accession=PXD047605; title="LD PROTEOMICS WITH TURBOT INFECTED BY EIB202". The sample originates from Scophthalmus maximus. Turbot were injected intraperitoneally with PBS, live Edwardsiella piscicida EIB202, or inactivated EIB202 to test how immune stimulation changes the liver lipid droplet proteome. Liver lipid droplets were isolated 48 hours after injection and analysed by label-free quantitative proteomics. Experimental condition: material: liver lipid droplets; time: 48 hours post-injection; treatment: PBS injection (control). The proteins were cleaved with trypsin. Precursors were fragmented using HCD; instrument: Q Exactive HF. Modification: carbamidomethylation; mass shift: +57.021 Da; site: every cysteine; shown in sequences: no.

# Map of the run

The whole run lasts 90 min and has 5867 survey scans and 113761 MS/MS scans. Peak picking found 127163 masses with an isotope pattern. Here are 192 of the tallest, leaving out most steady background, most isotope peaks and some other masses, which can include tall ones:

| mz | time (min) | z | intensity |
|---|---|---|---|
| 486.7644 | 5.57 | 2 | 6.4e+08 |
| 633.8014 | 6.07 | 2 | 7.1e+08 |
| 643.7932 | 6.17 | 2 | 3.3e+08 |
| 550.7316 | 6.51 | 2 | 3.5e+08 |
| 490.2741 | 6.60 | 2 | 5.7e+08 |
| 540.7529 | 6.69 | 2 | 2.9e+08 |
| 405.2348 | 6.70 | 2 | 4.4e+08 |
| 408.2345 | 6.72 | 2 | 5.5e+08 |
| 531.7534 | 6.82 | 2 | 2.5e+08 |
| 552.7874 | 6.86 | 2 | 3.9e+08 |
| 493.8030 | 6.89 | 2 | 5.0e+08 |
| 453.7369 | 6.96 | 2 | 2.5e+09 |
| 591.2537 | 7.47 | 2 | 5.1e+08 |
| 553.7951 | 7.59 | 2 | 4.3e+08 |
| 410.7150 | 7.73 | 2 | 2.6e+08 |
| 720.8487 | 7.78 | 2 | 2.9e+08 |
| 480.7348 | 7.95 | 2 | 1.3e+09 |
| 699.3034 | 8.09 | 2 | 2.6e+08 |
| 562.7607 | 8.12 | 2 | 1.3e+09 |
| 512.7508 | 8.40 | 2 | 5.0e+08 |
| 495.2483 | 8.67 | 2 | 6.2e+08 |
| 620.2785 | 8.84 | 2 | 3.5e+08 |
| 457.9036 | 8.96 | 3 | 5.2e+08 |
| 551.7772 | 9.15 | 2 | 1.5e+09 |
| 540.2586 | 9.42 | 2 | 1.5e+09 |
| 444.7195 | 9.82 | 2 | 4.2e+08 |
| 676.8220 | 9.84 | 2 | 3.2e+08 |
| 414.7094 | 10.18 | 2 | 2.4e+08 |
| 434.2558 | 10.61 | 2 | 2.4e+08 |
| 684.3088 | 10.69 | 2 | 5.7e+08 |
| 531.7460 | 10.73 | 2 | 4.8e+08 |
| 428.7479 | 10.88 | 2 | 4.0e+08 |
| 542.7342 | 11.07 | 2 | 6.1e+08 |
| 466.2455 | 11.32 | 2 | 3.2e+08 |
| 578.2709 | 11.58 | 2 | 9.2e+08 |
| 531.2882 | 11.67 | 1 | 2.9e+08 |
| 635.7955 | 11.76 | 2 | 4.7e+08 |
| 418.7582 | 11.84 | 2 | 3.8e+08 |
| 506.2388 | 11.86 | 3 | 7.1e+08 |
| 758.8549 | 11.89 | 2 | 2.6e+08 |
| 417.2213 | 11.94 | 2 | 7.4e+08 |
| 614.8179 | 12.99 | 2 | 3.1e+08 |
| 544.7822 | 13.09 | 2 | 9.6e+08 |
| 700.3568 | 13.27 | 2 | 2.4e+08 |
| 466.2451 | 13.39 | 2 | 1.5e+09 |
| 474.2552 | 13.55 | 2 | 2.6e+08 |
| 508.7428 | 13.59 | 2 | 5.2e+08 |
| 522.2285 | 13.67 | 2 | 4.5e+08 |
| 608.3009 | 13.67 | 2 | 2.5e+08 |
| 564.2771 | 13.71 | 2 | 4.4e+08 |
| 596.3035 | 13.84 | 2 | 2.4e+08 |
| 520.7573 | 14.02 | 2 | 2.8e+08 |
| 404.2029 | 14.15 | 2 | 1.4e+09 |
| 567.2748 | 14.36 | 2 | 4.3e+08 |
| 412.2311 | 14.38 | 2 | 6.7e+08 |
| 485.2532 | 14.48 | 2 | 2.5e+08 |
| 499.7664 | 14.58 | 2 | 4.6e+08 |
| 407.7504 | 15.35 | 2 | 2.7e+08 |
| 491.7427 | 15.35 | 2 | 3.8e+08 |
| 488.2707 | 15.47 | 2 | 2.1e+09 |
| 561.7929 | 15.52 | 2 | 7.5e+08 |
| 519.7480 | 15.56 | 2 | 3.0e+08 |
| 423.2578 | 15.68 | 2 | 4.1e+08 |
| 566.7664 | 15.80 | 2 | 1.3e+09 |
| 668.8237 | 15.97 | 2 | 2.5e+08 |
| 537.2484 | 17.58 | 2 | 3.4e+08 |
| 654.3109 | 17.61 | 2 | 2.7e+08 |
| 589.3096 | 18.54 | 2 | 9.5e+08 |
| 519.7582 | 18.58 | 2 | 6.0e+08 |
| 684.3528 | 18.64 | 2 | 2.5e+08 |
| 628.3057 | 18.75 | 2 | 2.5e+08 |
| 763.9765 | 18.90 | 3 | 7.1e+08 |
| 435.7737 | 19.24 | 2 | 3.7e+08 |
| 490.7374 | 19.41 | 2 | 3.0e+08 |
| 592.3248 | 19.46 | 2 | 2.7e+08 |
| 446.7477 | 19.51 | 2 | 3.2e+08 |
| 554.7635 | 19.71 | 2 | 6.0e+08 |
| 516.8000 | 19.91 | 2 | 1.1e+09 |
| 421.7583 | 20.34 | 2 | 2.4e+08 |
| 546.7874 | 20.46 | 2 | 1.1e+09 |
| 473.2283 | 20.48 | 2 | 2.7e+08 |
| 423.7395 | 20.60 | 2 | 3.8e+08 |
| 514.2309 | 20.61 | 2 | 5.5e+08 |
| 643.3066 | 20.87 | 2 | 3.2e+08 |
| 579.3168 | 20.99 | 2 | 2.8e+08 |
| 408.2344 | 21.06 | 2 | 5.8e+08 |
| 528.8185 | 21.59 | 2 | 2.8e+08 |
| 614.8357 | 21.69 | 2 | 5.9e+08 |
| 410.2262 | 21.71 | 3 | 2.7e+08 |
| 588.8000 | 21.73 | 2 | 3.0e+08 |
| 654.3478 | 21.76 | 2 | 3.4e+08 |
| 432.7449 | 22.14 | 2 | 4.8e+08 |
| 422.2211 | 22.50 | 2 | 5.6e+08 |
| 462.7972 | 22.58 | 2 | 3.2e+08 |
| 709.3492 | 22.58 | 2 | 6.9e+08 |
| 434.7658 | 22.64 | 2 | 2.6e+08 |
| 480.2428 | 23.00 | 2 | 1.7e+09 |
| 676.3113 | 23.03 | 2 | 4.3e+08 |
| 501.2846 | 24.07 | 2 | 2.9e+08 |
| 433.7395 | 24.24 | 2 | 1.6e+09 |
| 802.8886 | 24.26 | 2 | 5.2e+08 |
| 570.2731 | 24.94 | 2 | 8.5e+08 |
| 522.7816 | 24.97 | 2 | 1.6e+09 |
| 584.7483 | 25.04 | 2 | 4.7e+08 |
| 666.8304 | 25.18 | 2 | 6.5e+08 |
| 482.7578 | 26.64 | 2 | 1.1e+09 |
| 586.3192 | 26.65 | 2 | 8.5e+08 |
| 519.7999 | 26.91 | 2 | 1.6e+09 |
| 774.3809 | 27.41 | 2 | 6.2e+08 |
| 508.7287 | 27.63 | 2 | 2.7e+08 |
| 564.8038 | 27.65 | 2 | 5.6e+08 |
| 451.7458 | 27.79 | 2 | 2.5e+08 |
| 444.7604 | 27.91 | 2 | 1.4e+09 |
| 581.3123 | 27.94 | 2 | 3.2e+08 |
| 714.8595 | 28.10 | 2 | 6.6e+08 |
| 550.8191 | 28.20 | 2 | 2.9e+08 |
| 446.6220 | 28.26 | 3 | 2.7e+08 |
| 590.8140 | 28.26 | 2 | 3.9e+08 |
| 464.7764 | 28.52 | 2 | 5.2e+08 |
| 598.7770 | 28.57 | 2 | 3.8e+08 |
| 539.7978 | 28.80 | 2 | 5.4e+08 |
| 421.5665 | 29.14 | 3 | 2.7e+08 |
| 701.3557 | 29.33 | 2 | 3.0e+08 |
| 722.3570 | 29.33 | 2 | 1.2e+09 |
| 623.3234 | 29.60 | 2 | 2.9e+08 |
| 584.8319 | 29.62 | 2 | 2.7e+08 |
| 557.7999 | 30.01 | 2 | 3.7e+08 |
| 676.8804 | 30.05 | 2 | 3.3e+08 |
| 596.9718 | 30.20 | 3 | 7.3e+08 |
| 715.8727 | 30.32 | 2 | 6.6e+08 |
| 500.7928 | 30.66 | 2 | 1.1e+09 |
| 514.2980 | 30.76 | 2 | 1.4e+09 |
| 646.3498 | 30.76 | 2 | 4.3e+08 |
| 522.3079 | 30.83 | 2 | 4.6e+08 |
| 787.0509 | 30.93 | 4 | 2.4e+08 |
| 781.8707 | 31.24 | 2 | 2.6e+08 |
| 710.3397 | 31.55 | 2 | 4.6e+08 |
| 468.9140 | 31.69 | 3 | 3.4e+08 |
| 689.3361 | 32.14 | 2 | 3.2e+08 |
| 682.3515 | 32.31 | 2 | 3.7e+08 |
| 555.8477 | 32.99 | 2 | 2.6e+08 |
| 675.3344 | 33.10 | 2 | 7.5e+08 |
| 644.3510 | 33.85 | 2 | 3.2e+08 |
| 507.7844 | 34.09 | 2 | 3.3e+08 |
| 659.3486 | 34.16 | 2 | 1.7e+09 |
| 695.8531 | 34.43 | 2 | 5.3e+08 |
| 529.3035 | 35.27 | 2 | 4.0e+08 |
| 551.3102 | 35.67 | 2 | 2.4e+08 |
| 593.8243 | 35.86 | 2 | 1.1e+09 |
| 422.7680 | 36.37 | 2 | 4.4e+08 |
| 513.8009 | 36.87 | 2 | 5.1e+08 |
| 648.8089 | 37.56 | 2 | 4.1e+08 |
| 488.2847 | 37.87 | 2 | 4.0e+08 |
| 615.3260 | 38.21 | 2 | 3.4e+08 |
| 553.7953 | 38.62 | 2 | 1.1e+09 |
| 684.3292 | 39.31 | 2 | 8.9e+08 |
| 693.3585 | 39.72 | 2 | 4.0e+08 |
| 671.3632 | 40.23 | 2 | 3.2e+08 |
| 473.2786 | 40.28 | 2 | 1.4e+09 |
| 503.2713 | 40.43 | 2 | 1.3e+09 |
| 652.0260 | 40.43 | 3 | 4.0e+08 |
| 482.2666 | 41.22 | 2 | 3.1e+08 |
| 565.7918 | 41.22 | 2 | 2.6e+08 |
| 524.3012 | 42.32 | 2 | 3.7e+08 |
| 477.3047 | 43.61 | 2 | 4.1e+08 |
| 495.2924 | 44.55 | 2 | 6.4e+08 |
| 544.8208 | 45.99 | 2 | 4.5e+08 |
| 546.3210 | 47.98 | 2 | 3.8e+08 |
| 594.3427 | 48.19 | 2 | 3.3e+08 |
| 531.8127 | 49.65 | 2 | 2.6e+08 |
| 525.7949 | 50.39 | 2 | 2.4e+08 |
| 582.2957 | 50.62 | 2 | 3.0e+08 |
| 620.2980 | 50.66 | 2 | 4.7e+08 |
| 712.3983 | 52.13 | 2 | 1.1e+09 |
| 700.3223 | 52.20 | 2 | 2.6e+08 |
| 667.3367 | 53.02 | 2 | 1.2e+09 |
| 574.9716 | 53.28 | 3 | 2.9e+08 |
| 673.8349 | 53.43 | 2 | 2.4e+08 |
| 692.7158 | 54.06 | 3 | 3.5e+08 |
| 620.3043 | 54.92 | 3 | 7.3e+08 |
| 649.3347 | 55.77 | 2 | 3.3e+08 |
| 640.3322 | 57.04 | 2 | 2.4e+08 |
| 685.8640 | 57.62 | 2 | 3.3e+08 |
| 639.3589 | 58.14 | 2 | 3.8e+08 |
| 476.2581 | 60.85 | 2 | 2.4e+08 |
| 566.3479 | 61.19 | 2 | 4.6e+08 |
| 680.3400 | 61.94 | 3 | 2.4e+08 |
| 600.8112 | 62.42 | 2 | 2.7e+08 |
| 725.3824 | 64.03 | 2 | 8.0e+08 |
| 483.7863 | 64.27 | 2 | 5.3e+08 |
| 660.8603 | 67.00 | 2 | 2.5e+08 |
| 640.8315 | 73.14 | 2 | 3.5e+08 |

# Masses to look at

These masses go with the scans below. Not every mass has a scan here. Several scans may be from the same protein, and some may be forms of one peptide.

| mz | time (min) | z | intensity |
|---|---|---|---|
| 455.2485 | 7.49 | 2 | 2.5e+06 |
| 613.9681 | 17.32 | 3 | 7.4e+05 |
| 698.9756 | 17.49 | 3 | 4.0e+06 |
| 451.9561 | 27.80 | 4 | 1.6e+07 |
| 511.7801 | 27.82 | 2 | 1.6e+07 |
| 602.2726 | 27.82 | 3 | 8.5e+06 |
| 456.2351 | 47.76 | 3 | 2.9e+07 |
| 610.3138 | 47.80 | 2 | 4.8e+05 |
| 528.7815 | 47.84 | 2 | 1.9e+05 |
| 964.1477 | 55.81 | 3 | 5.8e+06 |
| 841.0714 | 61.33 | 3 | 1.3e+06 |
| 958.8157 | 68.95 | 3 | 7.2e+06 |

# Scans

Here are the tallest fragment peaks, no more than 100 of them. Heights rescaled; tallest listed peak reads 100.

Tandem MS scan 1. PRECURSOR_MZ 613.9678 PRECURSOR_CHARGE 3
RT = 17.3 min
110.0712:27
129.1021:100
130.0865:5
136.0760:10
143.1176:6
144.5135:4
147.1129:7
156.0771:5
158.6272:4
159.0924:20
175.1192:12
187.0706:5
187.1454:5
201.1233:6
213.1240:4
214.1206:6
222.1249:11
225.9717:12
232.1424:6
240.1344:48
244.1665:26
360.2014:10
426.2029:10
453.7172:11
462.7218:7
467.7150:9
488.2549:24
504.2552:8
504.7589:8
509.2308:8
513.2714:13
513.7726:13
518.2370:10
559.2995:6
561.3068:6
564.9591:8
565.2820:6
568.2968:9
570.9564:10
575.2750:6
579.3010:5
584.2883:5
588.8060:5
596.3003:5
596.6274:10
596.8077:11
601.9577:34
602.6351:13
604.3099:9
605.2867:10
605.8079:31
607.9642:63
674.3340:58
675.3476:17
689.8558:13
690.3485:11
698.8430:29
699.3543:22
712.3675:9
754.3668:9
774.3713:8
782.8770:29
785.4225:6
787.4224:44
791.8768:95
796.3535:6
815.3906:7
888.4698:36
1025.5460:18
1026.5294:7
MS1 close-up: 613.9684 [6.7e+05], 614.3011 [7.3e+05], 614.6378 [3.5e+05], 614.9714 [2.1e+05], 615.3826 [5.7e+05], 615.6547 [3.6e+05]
What each peak is:
110.0712 imm(H)
159.0924 imm(W)
175.1192 y1
187.0706 GE internal
232.1424 y2
240.1344 b2-H2O
360.2014 y3
426.2029 b4-H2O
467.7150 b8-H2O 2+
488.2549 y4
504.2552 y8-H2O 2+
504.7589 y8-NH3 2+
513.2714 y8 2+
513.7726 y8 2+ iso1
518.2370 b9-H2O 2+
568.2968 y9-H2O 2+
570.9564 y14 3+
575.2750 b10-NH3 2+
596.8077 y10-H2O 2+
605.8079 y10 2+
607.9642 precursor-H2O 3+
674.3340 y5
698.8430 y11 2+
754.3668 y12-H2O 2+
782.8770 y13-H2O 2+
787.4224 y6
791.8768 y13 2+
796.3535 b13-NH3 2+
888.4698 y7
1025.5460 y8
Shortlist:
1. EKGEWGQHTLWQQGR - 0.99
Protein: Aspartyl/asparaginyl beta-hydroxylase-like (LOC118290937, A0A8D3AI65)

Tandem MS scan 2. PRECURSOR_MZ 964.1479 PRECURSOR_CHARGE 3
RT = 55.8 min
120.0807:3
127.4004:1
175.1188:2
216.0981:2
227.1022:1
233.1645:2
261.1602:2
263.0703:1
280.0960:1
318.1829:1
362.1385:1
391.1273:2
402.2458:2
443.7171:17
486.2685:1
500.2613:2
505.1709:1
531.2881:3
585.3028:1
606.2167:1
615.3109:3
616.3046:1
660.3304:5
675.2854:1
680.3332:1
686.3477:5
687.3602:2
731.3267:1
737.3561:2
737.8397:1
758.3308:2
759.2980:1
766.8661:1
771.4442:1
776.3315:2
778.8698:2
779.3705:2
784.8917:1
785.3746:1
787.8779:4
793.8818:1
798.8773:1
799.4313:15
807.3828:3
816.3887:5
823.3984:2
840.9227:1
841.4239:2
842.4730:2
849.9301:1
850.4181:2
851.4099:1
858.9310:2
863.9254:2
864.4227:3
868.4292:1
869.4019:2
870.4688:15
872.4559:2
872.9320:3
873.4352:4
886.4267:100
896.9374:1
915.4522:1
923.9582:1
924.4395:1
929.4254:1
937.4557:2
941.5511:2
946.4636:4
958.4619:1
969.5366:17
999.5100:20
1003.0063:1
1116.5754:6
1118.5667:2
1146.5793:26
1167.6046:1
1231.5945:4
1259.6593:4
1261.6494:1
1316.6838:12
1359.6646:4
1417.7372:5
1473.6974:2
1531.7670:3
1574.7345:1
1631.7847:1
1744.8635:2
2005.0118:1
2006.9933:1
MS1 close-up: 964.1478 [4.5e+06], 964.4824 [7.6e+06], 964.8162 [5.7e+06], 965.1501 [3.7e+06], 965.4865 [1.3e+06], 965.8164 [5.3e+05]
What each peak is:
120.0807 imm(F)
175.1188 y1
216.0981 NT internal
227.1022 PE internal
233.1645 LF-CO internal
261.1602 LF internal
263.0703 M[Oxidation]D internal
318.1829 GLF internal
362.1385 VM[Oxidation]D internal
391.1273 M[Oxidation]DQ internal
402.2458 y3
443.7171 y7 2+
486.2685 b4
500.2613 y8 2+
505.1709 M[Oxidation]DQN internal
531.2881 y4
615.3109 b5
616.3046 b11 2+
660.3304 y5
680.3332 b12 2+
686.3477 b6
737.3561 b13 2+
778.8698 b14-H2O 2+
779.3705 b14-NH3 2+
787.8779 b14 2+
799.4313 b7
807.3828 b15-H2O 2+
816.3887 b15 2+
842.4730 a8
863.9254 b16-H2O 2+
864.4227 b16-NH3 2+
869.4019 y7-NH3
870.4688 b8
872.9320 b16 2+
873.4352 b16 2+ iso1
886.4267 y7
937.4557 b17-H2O 2+
946.4636 b17 2+
958.4619 precursor-NH3 3+
969.5366 b9
999.5100 y8
1003.0063 b18 2+
1116.5754 b10
1146.5793 y9
1167.6046 b11-CH4SO
1231.5945 b11
1259.6593 y10
1316.6838 y11
1359.6646 b12
1417.7372 y12
1473.6974 b13
1531.7670 y13
1574.7345 b14
1631.7847 b15
1744.8635 b16
2005.0118 b18
Shortlist:
1. TIRDEALAVM[Oxidation]DQNTGLFIPEEENLR - 0.99
Protein: Aspartyl/asparaginyl beta-hydroxylase-like (LOC118290937, A0A8D3AI65)

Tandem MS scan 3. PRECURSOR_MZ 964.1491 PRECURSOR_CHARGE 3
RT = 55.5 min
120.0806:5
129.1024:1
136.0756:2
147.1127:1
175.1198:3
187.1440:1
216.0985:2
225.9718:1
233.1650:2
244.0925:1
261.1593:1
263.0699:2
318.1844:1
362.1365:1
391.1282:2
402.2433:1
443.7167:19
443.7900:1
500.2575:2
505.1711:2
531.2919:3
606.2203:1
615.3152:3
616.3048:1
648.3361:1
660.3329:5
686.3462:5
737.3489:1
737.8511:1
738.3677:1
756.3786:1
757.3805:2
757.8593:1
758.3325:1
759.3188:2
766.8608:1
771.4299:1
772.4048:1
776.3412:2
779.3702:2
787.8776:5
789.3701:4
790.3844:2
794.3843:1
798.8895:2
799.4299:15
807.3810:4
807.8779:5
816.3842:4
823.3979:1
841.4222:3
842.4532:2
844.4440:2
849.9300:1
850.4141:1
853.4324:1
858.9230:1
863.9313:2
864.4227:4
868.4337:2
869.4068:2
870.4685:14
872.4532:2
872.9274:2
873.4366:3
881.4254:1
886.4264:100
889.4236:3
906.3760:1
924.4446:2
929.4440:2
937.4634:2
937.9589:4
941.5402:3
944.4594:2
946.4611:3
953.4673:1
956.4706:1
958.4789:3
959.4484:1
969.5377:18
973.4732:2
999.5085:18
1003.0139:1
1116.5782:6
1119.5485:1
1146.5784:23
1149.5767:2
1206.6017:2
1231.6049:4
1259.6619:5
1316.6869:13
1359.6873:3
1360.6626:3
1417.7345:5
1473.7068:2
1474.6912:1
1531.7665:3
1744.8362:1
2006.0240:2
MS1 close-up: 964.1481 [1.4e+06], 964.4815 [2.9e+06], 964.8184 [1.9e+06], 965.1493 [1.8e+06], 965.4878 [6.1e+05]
Same precursor as scan 2 and at about the same time. Shared peaks include scan 2's y7 2+, y8, y8 2+, y9, y10, y11, y12 and y13.
What each peak is:
120.0806 imm(F)
175.1198 y1
187.1440 a2
216.0985 NT internal
233.1650 LF-CO internal
244.0925 DQ internal
261.1593 LF internal
263.0699 M[Oxidation]D internal
362.1365 VM[Oxidation]D internal
391.1282 M[Oxidation]DQ internal
402.2433 y3
443.7167 y7 2+
500.2575 y8 2+
505.1711 M[Oxidation]DQN internal
531.2919 y4
615.3152 b5
616.3048 b11 2+
660.3329 y5
686.3462 b6
737.3489 b13 2+
737.8511 b13 2+ iso1
757.3805 y13-H2O 2+
779.3702 b14-NH3 2+
787.8776 b14 2+
789.3701 y6
799.4299 b7
807.3810 b15-H2O 2+
807.8779 b15-NH3 2+
816.3842 b15 2+
853.4324 b8-NH3
863.9313 b16-H2O 2+
864.4227 b16-NH3 2+
869.4068 y7-NH3
870.4685 b8
872.9274 b16 2+
873.4366 b16 2+ iso1
886.4264 y7
937.4634 b17-H2O 2+
937.9589 b17-NH3 2+
941.5402 a9
946.4611 b17 2+
958.4789 precursor-NH3 3+
969.5377 b9
999.5085 y8
1003.0139 b18 2+
1116.5782 b10
1146.5784 y9
1231.6049 b11
1259.6619 y10
1316.6869 y11
1417.7345 y12
1473.7068 b13
1531.7665 y13
1744.8362 b16
Shortlist:
1. TIRDEALAVM[Oxidation]DQNTGLFIPEEENLR - 0.99
Protein: Aspartyl/asparaginyl beta-hydroxylase-like (LOC118290937, A0A8D3AI65)

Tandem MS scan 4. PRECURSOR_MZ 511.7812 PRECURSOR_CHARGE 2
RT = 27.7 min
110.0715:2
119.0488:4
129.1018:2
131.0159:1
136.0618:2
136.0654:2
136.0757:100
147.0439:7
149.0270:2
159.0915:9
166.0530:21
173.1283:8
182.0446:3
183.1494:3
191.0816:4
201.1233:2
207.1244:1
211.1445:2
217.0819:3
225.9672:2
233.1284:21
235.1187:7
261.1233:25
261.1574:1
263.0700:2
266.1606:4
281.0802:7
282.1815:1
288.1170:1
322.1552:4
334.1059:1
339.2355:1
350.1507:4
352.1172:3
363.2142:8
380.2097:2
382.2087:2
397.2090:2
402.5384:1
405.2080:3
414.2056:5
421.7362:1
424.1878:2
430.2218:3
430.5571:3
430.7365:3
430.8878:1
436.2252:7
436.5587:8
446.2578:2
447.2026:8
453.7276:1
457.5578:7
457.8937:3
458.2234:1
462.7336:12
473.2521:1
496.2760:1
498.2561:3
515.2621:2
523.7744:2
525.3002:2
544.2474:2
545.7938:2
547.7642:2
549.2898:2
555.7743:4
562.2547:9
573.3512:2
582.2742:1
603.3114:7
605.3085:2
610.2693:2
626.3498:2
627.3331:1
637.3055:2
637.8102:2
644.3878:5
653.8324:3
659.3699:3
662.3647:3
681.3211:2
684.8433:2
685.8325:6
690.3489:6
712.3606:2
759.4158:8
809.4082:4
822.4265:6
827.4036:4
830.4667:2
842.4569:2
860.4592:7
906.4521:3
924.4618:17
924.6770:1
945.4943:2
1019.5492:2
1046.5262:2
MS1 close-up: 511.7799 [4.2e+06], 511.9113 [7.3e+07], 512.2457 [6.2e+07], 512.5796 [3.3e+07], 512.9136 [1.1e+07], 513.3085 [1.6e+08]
What each peak is:
129.1018 y1-H2O
136.0757 imm(Y)
173.1283 a2
201.1233 b2
446.2578 y4
659.3699 y6
822.4265 y7
Shortlist:
1. SLYNVEGLK - 0.75
2. another sequence or form - 0.25
Protein: Aspartyl/asparaginyl beta-hydroxylase-like (LOC118290937, A0A8D3AI65), if the peptide is right
Probable co-eluting peptide: YPYWPHKPIADM[Oxidation]/3 at m/z 511.91, with y1 166.0530, b2 261.1233, y2 281.0802, y3 352.1172, b3 424.1878, y5 562.2547, b4 610.2693, y6 690.3489, y7 827.4036, y8 924.4618

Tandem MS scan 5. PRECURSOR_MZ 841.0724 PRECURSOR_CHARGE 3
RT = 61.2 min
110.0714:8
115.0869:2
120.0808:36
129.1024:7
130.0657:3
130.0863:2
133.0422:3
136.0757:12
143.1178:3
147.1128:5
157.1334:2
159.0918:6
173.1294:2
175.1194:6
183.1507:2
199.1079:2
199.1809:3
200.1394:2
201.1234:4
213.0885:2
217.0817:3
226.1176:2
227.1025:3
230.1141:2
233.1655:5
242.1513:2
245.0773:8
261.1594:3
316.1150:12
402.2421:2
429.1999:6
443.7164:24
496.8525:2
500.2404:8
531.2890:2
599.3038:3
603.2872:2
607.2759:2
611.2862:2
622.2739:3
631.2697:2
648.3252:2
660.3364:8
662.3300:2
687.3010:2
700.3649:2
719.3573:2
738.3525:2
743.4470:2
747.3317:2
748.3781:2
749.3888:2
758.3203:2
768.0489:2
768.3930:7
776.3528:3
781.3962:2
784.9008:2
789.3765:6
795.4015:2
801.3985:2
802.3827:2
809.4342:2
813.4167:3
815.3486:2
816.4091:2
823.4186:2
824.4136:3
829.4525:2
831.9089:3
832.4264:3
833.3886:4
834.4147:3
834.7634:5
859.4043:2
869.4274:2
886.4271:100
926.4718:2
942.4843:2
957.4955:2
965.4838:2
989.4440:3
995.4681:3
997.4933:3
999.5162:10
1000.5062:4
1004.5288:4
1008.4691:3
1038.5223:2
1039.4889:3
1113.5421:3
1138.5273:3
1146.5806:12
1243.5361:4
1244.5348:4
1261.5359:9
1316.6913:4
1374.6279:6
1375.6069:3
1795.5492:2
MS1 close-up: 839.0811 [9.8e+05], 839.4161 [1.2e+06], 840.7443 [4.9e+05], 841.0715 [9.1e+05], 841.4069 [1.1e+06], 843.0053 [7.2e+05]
What each peak is:
120.0808 imm(F)
175.1194 y1
199.1079 PE-CO internal
217.0817 a2
227.1025 PE internal
233.1655 LF-CO internal
245.0773 b2
261.1594 LF internal
316.1150 b3
402.2421 y3
429.1999 b4
443.7164 y7 2+
500.2404 b5
531.2890 y4
599.3038 b6
660.3364 y5
700.3649 y12-H2O 2+
789.3765 y6
886.4271 y7
999.5162 y8
1146.5806 y9
1243.5361 b12-H2O
1244.5348 b12-H2O iso1
1261.5359 b12
1316.6913 y11
1374.6279 b13
Shortlist:
1. DEALAVM[Oxidation]DQNTGLFIPEEENLR as its M+1 isotope - 0.99
Protein: Aspartyl/asparaginyl beta-hydroxylase-like (LOC118290937, A0A8D3AI65)

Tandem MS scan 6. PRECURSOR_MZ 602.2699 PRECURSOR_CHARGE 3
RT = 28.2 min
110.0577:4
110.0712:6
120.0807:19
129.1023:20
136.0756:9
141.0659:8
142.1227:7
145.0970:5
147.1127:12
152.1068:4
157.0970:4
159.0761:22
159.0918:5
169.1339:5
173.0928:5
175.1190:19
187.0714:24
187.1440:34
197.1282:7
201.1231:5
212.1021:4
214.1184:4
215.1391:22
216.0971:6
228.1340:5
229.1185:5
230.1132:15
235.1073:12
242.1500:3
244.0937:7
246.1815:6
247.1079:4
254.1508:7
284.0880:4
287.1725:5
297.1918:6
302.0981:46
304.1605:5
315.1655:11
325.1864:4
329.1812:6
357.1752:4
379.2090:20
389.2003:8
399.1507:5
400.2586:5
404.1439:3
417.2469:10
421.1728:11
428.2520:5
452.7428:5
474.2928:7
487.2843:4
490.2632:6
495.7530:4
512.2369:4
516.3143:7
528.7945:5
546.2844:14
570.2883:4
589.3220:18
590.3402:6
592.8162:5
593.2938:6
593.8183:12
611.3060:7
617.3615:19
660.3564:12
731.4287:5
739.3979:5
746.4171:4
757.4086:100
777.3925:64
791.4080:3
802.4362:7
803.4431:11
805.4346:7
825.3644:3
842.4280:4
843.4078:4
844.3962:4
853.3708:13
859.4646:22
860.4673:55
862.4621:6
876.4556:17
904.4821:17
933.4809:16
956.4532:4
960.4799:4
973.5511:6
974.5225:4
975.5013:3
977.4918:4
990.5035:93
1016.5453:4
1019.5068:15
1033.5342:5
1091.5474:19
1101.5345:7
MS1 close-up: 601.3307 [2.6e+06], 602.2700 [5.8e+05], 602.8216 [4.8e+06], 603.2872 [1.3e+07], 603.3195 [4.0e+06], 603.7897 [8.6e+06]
What each peak is:
110.0712 imm(H)
129.1023 a2
136.0756 imm(Y)
157.0970 b2
159.0918 imm(W)
175.1190 y1
853.3708 y14 2+
960.4799 y7
Shortlist:
1. VGDDSAYHWYELGHR - 0.80
2. another sequence or form - 0.20
Protein: Aspartyl/asparaginyl beta-hydroxylase-like (LOC118290937, A0A8D3AI65), if the peptide is right
Probable co-eluting peptide: LTGGVCTVLER/2 at m/z 602.82, with b2 215.1391, y2 304.1605, b4 329.1812, y3 417.2469, b5 428.2520, y4 516.3143, y5 617.3615, y6 777.3925, y7 876.4556, y8 933.4809, y9 990.5035, y10 1091.5474

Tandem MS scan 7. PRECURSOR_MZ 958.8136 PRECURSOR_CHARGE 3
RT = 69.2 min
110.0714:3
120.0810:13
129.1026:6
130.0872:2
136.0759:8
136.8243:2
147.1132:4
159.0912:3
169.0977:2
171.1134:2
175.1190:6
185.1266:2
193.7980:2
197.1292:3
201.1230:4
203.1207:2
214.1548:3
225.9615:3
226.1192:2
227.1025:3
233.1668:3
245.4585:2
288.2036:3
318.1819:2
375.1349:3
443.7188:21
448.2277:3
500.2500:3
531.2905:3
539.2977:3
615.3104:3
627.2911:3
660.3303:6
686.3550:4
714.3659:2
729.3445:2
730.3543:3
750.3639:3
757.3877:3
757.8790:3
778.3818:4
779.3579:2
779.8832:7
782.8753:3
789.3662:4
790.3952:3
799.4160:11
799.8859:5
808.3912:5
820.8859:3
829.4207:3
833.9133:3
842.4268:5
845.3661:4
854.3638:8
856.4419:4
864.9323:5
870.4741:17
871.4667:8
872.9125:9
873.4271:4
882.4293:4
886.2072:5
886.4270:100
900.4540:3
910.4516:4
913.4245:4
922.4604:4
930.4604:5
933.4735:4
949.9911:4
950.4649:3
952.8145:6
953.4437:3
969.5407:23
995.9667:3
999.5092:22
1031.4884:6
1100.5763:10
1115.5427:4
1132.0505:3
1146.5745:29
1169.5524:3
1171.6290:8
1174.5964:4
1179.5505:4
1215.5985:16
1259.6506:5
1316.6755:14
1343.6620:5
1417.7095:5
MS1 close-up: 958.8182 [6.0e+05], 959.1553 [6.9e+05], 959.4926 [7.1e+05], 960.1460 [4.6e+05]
Compared with scan 2, the neutral mass is about 16.00 Da lighter. Shared peaks include that scan's y7, y7 2+, y8, y8 2+, y9, y10, y11 and y12. Moved by the same mass, divided by the ion's charge: scan 2's b10 to 1100.5763, b11 to 1215.5985, b12 to 1343.6620, b13 2+ to 729.3445, b14 2+ to 779.8832.
What each peak is:
120.0810 imm(F)
171.1134 AV internal
175.1190 y1
185.1266 AL internal
197.1292 b2-H2O
227.1025 PE internal
288.2036 y2
318.1819 GLF internal
375.1349 MDQ internal
443.7188 y7 2+
500.2500 y8 2+
531.2905 y4
615.3104 b5
660.3303 y5
686.3550 b6
729.3445 b13 2+
757.3877 y13-H2O 2+
757.8790 y13-NH3 2+
779.8832 b14 2+
789.3662 y6
799.4160 b7
799.8859 b15-NH3 2+
808.3912 b15 2+
864.9323 b16 2+
870.4741 b8
886.4270 y7
952.8145 precursor-H2O 3+
953.4437 y16 2+
969.5407 b9
999.5092 y8
1100.5763 b10
1146.5745 y9
1215.5985 b11
1259.6506 y10
1316.6755 y11
1343.6620 b12
1417.7095 y12
Shortlist:
1. TIRDEALAVMDQNTGLFIPEEENLR - 0.99
Protein: Aspartyl/asparaginyl beta-hydroxylase-like (LOC118290937, A0A8D3AI65)

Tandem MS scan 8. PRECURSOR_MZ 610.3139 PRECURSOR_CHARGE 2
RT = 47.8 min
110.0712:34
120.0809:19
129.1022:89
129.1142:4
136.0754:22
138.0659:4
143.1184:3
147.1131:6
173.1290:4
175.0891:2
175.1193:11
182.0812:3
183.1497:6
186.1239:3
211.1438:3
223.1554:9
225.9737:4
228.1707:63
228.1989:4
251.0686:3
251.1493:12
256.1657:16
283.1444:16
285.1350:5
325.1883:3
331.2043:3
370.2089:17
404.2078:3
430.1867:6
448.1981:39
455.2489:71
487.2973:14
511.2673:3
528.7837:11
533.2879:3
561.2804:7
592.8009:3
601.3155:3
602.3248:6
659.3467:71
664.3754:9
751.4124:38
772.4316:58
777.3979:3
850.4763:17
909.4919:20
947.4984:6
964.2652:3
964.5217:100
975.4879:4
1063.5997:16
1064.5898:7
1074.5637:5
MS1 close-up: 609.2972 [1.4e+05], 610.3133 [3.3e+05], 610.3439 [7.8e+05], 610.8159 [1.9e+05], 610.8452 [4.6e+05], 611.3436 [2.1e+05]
What each peak is:
110.0712 imm(H)
120.0809 imm(F)
129.1142 imm(R)
136.0754 imm(Y)
175.1193 y1
223.1554 HL-CO internal
251.1493 HL internal
283.1444 a2
285.1350 FH internal
430.1867 b3-H2O
448.1981 b3
455.2489 y8 2+
487.2973 y4
528.7837 y9 2+
533.2879 a4
561.2804 b4
601.3155 precursor-H2O 2+
602.3248 y5
659.3467 y6
772.4316 y7
909.4919 y8
Shortlist:
1. YFHLGDALQR - 0.99
Protein: Aspartyl/asparaginyl beta-hydroxylase-like (LOC118290937, A0A8D3AI65)

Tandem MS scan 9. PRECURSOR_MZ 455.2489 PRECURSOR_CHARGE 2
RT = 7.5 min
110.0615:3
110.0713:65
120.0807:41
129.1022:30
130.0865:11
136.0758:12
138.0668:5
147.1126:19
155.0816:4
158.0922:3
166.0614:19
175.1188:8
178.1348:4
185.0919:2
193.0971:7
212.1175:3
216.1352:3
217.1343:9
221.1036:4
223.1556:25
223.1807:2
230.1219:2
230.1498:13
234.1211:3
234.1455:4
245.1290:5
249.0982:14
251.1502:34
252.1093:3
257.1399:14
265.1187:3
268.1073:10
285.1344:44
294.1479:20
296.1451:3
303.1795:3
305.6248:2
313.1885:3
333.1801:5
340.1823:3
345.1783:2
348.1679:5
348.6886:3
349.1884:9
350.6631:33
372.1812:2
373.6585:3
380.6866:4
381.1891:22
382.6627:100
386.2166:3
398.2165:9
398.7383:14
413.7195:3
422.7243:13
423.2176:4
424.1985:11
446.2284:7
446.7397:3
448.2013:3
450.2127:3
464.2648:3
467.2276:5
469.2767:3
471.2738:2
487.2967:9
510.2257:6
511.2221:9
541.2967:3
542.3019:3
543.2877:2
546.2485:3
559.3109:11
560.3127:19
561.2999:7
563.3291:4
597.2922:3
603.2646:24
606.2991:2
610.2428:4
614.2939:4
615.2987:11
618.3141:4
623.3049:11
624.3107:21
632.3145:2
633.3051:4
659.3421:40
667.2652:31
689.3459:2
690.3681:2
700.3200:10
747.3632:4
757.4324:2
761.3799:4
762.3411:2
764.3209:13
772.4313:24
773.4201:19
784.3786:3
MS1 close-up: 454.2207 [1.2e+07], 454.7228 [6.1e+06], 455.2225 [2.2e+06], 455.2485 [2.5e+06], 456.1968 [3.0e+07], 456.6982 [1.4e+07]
Relative to scan 8, this peptide measures about 310.13 Da lighter. Recurring here: that scan's y1, y4, y6 and y7. Moved by the same mass: that scan's b4 to 251.1502 (b2 here).
What each peak is:
110.0713 imm(H)
158.0922 y1-NH3
175.1188 y1
223.1556 a2
251.1502 b2
303.1795 y2
313.1885 ALQ internal
446.7397 precursor-NH3 2+
487.2967 y4
659.3421 y6
772.4313 y7
Shortlist:
1. HLGDALQR - 0.50
2. another sequence or form - 0.50
Protein: Aspartyl/asparaginyl beta-hydroxylase-like (LOC118290937, A0A8D3AI65), if the peptide is right

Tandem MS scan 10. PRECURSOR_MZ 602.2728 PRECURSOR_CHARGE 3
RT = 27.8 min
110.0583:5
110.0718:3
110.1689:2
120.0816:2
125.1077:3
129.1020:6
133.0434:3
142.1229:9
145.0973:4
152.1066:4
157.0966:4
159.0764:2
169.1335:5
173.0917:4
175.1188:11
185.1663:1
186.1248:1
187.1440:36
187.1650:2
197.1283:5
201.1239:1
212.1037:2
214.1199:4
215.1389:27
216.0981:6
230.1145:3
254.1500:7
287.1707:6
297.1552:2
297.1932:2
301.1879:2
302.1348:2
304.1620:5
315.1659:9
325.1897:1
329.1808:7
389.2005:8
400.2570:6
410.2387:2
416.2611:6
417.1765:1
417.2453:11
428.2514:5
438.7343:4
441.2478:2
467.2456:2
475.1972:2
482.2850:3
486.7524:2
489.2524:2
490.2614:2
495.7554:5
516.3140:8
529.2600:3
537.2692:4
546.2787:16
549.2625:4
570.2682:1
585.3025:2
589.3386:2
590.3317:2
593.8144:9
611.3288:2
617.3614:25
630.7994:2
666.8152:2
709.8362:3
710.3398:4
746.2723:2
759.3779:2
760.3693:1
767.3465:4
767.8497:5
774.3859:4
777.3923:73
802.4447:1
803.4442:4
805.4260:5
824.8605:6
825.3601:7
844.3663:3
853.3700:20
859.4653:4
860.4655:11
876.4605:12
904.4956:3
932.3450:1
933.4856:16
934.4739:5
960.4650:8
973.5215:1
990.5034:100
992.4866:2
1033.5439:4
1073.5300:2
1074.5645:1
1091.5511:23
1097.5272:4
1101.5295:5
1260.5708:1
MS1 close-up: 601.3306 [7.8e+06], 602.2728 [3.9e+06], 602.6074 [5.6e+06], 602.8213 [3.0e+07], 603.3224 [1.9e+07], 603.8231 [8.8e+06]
What each peak is:
110.0718 imm(H)
129.1020 a2
157.0966 b2
175.1188 y1
482.2850 y4
549.2625 y8 2+
611.3288 y5
630.7994 y9 2+
709.8362 y11 2+
710.3398 y11 2+ iso1
767.3465 y12 2+
767.8497 y12 2+ iso1
774.3859 y6
824.8605 y13 2+
825.3601 y13 2+ iso1
844.3663 y14-H2O 2+
853.3700 y14 2+
960.4650 y7
1097.5272 y8
1260.5708 y9
Shortlist:
1. VGDDSAYHWYELGHR - 0.90
Protein: Aspartyl/asparaginyl beta-hydroxylase-like (LOC118290937, A0A8D3AI65)
Probable co-eluting peptide: LTGGVCTVLER/2 at m/z 602.82, with b2 215.1389, y2 304.1620, b4 329.1808, y3 417.2453, b5 428.2514, y4 516.3140, y5 617.3614, y6 777.3923, y7 876.4605, y8 933.4856, y9 990.5034, y10 1091.5511

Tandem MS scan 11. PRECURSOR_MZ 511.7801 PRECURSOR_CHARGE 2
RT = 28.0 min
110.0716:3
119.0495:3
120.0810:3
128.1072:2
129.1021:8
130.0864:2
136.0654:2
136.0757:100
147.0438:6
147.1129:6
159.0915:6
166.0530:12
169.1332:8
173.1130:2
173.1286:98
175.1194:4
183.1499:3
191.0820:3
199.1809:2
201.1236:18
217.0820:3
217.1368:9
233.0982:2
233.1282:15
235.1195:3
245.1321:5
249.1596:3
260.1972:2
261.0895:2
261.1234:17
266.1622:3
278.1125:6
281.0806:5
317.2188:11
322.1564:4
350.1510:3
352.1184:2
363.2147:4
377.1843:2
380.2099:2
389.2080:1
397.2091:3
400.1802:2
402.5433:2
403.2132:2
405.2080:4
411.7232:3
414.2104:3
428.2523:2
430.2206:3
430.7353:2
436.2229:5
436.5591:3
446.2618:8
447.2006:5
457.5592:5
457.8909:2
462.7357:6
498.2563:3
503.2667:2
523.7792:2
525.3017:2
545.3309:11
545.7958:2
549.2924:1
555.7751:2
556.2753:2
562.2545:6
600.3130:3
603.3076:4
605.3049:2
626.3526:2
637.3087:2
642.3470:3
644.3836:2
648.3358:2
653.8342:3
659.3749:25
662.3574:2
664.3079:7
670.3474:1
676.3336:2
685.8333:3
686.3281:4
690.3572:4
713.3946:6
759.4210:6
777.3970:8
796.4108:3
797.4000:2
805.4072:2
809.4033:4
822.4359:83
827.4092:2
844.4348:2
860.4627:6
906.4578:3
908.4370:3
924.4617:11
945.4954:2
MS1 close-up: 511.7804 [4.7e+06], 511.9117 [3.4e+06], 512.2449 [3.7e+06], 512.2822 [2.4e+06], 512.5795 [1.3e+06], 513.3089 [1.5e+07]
What each peak is:
129.1021 y1-H2O
130.0864 y1-NH3
136.0757 imm(Y)
147.1129 y1
173.1286 a2
201.1236 b2
260.1972 y2
278.1125 YN internal
317.2188 y3
377.1843 YNV internal
400.1802 NVEG internal
403.2132 y7-NH3 2+
411.7232 y7 2+
428.2523 y4-H2O
446.2618 y4
503.2667 precursor-NH3 2+
545.3309 y5
642.3470 y6-NH3
659.3749 y6
805.4072 y7-NH3
822.4359 y7
Shortlist:
1. SLYNVEGLK - 0.99
Protein: Aspartyl/asparaginyl beta-hydroxylase-like (LOC118290937, A0A8D3AI65)
Probable co-eluting peptide: YPYWPHKPIADM[Oxidation]/3 at m/z 511.91, with y1 166.0530, b2 261.1234, y2 281.0806, y3 352.1184, y5 562.2545, y7 827.4092, y8 924.4617

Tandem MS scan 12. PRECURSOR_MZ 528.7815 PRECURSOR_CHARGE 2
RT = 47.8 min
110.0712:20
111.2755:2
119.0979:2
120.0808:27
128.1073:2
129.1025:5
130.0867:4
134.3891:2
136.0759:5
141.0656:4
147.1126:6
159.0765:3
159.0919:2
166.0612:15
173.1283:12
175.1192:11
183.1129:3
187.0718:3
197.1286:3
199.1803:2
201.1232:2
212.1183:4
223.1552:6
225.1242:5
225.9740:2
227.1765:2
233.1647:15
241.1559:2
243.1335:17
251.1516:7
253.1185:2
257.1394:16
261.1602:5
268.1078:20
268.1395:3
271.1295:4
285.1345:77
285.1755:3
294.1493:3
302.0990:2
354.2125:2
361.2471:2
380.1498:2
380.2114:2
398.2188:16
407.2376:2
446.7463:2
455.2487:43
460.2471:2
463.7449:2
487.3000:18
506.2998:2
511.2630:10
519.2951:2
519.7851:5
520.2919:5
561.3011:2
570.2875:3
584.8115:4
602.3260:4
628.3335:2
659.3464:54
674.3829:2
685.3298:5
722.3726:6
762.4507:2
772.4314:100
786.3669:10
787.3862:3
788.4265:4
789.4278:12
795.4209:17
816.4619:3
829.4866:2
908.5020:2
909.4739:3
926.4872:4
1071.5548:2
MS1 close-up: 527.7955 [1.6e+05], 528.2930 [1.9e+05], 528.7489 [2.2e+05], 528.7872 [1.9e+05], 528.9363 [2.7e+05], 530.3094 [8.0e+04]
Against scan 8, this peptide measures about 163.06 Da lighter. Shared peaks include that scan's y1, y4, y5, y6 and y7. Moved by the same mass: that scan's b3 to 285.1345 (b2 here), b4 to 398.2188 (b3 here).
What each peak is:
110.0712 imm(H)
120.0808 imm(F)
159.0765 DA-CO internal
175.1192 y1
187.0718 DA internal
223.1552 HL-CO internal
251.1516 HL internal
257.1394 a2
285.1345 b2
380.2114 b3-H2O
398.2188 b3
487.3000 y4
602.3260 y5
659.3464 y6
772.4314 y7
Shortlist:
1. FHLGDALQR - 0.99
Protein: Aspartyl/asparaginyl beta-hydroxylase-like (LOC118290937, A0A8D3AI65)

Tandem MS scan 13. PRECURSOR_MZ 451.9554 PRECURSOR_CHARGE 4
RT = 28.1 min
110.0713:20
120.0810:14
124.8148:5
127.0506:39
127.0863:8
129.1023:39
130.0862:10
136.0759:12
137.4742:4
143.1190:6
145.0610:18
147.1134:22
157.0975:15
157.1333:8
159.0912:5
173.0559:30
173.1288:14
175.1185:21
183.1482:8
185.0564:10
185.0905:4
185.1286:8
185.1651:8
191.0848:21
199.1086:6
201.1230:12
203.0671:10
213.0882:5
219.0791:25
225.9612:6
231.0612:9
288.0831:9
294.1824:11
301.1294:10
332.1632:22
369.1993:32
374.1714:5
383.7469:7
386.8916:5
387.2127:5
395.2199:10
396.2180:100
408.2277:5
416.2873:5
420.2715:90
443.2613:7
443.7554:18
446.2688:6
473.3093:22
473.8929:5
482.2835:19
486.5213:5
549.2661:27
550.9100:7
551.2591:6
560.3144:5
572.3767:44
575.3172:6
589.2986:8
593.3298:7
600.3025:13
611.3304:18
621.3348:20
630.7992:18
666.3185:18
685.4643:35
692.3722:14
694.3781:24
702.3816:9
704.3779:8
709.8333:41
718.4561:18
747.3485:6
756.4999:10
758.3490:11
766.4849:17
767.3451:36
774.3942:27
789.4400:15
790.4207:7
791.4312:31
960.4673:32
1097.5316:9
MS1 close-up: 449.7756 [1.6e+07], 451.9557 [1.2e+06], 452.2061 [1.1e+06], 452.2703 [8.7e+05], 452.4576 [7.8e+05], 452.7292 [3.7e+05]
Same neutral mass as scan 10, at another charge and at about the same time. Shared peaks include scan 10's y5, y6, y7, y8, y8 2+, y9 2+, y11 2+ and y12 2+.
What each peak is:
110.0713 imm(H)
129.1023 a2
136.0759 imm(Y)
157.0975 b2
159.0912 imm(W)
175.1185 y1
288.0831 GDD internal
369.1993 y3
482.2835 y4
549.2661 y8 2+
611.3304 y5
630.7992 y9 2+
666.3185 y10 2+
709.8333 y11 2+
758.3490 y12-H2O 2+
767.3451 y12 2+
774.3942 y6
960.4673 y7
1097.5316 y8
Shortlist:
1. VGDDSAYHWYELGHR - 0.99
Protein: Aspartyl/asparaginyl beta-hydroxylase-like (LOC118290937, A0A8D3AI65)
Probable co-eluting peptide: M[Oxidation]ALVGLGVK/2 at m/z 452.27, with y1 147.1134, b2 219.0791, b3 332.1632, y4 416.2873, y5 473.3093, y6 572.3767, y7 685.4643, y8 756.4999

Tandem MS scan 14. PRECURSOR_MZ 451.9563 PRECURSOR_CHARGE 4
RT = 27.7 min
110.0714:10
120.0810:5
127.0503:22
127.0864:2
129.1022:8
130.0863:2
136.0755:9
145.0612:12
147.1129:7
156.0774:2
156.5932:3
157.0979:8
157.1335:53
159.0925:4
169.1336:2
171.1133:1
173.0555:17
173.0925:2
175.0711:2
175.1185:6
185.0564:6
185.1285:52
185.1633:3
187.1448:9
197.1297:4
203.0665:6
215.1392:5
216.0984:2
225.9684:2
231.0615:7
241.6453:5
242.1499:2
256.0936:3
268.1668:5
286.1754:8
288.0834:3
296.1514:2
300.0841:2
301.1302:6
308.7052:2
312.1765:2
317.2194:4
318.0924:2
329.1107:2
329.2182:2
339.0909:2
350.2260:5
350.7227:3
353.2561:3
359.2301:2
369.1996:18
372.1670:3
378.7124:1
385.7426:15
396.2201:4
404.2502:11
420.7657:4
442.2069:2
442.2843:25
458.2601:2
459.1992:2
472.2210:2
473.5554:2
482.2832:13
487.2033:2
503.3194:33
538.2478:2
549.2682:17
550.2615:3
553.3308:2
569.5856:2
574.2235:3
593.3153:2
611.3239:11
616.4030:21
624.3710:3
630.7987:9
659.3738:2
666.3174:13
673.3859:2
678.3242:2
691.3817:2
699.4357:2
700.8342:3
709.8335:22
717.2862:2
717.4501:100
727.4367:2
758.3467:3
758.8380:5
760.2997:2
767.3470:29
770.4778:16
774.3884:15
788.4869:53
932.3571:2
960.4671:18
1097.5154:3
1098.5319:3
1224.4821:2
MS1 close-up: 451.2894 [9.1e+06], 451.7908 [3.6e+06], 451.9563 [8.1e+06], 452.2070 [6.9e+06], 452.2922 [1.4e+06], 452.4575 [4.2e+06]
The same neutral mass as scan 10, in a different charge state and at about the same time. Shared peaks include that scan's y4, y5, y6, y7, y8 2+, y9 2+, y11 2+ and y12 2+.
What each peak is:
110.0714 imm(H)
129.1022 a2
136.0755 imm(Y)
156.5932 y2 2+
157.0979 b2
159.0925 imm(W)
175.1185 y1
241.6453 y4 2+
288.0834 GDD internal
300.0841 DDS-H2O internal
312.1765 y2
318.0924 DDS internal
369.1996 y3
372.1670 AYH internal
459.1992 SAYH internal
472.2210 y7-NH3 2+
473.5554 y11 3+
482.2832 y4
549.2682 y8 2+
593.3153 y5-H2O
611.3239 y5
630.7987 y9 2+
666.3174 y10 2+
700.8342 y11-H2O 2+
709.8335 y11 2+
758.3467 y12-H2O 2+
758.8380 y12-NH3 2+
767.3470 y12 2+
774.3884 y6
960.4671 y7
Shortlist:
1. VGDDSAYHWYELGHR - 0.99
Protein: Aspartyl/asparaginyl beta-hydroxylase-like (LOC118290937, A0A8D3AI65)

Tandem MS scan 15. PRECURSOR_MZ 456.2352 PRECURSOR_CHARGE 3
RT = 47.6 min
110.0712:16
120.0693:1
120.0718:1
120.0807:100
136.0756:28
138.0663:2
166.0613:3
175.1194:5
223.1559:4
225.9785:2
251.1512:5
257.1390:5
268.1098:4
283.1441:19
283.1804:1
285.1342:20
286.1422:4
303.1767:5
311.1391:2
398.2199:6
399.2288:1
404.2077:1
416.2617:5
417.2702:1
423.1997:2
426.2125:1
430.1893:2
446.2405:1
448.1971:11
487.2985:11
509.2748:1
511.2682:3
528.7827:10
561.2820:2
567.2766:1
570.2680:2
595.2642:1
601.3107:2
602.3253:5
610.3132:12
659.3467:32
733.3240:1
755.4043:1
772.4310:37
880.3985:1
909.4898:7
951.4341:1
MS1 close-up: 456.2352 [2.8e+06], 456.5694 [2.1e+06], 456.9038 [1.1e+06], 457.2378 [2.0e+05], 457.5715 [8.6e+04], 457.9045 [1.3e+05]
Against scan 8, this peptide measures about 147.07 Da heavier. The peaks in common include scan 8's y1, y4, y5, y6, y7, y8 and y9 2+. Moved by the same mass: scan 8's b3 to 595.2642 (b4 here).
What each peak is:
110.0712 imm(H)
120.0807 imm(F)
136.0756 imm(Y)
175.1194 y1
223.1559 HL-CO internal
251.1512 HL internal
257.1390 FH-CO internal
283.1441 a2
285.1342 FH internal
286.1422 LGD internal
303.1767 y2
311.1391 b2
398.2199 FHL internal
416.2617 y3
423.1997 HLGD internal
446.2405 y8-H2O 2+
448.1971 YFH internal
487.2985 y4
528.7827 y9 2+
561.2820 YFHL internal
595.2642 b4
601.3107 y10-H2O 2+
602.3253 y5
610.3132 y10 2+
659.3467 y6
755.4043 y7-NH3
772.4310 y7
880.3985 b7
909.4898 y8
951.4341 b8
Shortlist:
1. FYFHLGDALQR - 0.99
Protein: Aspartyl/asparaginyl beta-hydroxylase-like (LOC118290937, A0A8D3AI65)

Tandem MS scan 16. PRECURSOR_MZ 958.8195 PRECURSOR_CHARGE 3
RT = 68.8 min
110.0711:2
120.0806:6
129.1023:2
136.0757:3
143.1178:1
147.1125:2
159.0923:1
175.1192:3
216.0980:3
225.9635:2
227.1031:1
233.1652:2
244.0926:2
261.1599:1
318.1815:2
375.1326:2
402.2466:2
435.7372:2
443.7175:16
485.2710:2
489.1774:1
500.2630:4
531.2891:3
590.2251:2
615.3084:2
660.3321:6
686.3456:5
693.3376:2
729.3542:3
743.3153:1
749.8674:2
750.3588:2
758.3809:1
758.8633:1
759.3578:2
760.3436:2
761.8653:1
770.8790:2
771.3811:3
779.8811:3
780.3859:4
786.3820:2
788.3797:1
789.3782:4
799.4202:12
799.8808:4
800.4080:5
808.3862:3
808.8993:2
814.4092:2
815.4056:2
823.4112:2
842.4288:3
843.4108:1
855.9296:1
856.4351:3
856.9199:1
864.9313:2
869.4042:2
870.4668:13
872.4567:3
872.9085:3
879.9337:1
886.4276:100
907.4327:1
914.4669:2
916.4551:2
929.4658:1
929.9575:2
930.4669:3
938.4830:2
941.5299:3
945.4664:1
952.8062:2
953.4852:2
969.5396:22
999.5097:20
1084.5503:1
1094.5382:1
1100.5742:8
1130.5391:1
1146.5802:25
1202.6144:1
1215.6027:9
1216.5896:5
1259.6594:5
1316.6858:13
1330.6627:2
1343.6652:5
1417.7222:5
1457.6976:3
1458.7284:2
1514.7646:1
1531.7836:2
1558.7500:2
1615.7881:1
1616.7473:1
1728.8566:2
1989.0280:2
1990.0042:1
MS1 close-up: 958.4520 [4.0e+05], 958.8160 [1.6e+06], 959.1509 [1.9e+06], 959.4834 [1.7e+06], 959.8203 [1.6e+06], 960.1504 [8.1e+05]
The same precursor as scan 7 and at about the same time. Shared peaks include that scan's y7, y7 2+, y8, y8 2+, y9, y10, y11 and y12.
What each peak is:
120.0806 imm(F)
175.1192 y1
216.0980 NT internal
227.1031 PE internal
233.1652 LF-CO internal
244.0926 DQ internal
261.1599 LF internal
318.1815 GLF internal
375.1326 MDQ internal
402.2466 y3
435.7372 b8 2+
443.7175 y7 2+
485.2710 b9 2+
489.1774 MDQN internal
500.2630 y8 2+
531.2891 y4
615.3084 b5
660.3321 y5
686.3456 b6
729.3542 b13 2+
770.8790 b14-H2O 2+
771.3811 b14-NH3 2+
779.8811 b14 2+
780.3859 b14 2+ iso1
789.3782 y6
799.4202 b7
799.8808 b15-NH3 2+
808.3862 b15 2+
855.9296 b16-H2O 2+
856.4351 b16-NH3 2+
864.9313 b16 2+
869.4042 y7-NH3
870.4668 b8
886.4276 y7
929.4658 b17-H2O 2+
929.9575 b17-NH3 2+
930.4669 b17-NH3 2+ iso1
938.4830 b17 2+
952.8062 precursor-H2O 3+
969.5396 b9
999.5097 y8
1100.5742 b10
1146.5802 y9
1215.6027 b11
1259.6594 y10
1316.6858 y11
1330.6627 y23 2+
1343.6652 b12
1417.7222 y12
1457.6976 b13
1514.7646 y13-NH3
1531.7836 y13
1558.7500 b14
1615.7881 b15
1728.8566 b16
1989.0280 b18
Shortlist:
1. TIRDEALAVMDQNTGLFIPEEENLR - 0.99
Protein: Aspartyl/asparaginyl beta-hydroxylase-like (LOC118290937, A0A8D3AI65)

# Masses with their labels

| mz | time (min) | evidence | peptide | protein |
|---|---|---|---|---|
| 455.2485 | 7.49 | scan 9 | HLGDALQR (uncertain) | Aspartyl/asparaginyl beta-hydroxylase-like (A0A8D3AI65), if the peptide is right |
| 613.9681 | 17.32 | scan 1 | EKGEWGQHTLWQQGR | Aspartyl/asparaginyl beta-hydroxylase-like (A0A8D3AI65) |
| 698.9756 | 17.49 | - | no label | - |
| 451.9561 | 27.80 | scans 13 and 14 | VGDDSAYHWYELGHR | Aspartyl/asparaginyl beta-hydroxylase-like (A0A8D3AI65) |
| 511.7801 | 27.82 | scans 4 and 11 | SLYNVEGLK | Aspartyl/asparaginyl beta-hydroxylase-like (A0A8D3AI65) |
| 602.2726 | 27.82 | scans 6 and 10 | VGDDSAYHWYELGHR | Aspartyl/asparaginyl beta-hydroxylase-like (A0A8D3AI65) |
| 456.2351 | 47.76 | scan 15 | FYFHLGDALQR | Aspartyl/asparaginyl beta-hydroxylase-like (A0A8D3AI65) |
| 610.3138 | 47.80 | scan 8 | YFHLGDALQR | Aspartyl/asparaginyl beta-hydroxylase-like (A0A8D3AI65) |
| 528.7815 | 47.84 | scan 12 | FHLGDALQR | Aspartyl/asparaginyl beta-hydroxylase-like (A0A8D3AI65) |
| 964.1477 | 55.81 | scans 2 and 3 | TIRDEALAVM[Oxidation]DQNTGLFIPEEENLR | Aspartyl/asparaginyl beta-hydroxylase-like (A0A8D3AI65) |
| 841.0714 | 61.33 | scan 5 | DEALAVM[Oxidation]DQNTGLFIPEEENLR as its M+1 isotope | Aspartyl/asparaginyl beta-hydroxylase-like (A0A8D3AI65) |
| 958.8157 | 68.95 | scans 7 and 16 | TIRDEALAVMDQNTGLFIPEEENLR | Aspartyl/asparaginyl beta-hydroxylase-like (A0A8D3AI65) |

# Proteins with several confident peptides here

- Scans 1, 2, 3, 5, 7, 8, 10, 11, 12, 13, 14, 15 and 16: 8 peptides of Aspartyl/asparaginyl beta-hydroxylase-like (LOC118290937, A0A8D3AI65). These scans cover residues 524-549, 560-568 and 593-632 of its 755 residues. Scans 4, 6 and 9 may belong here too.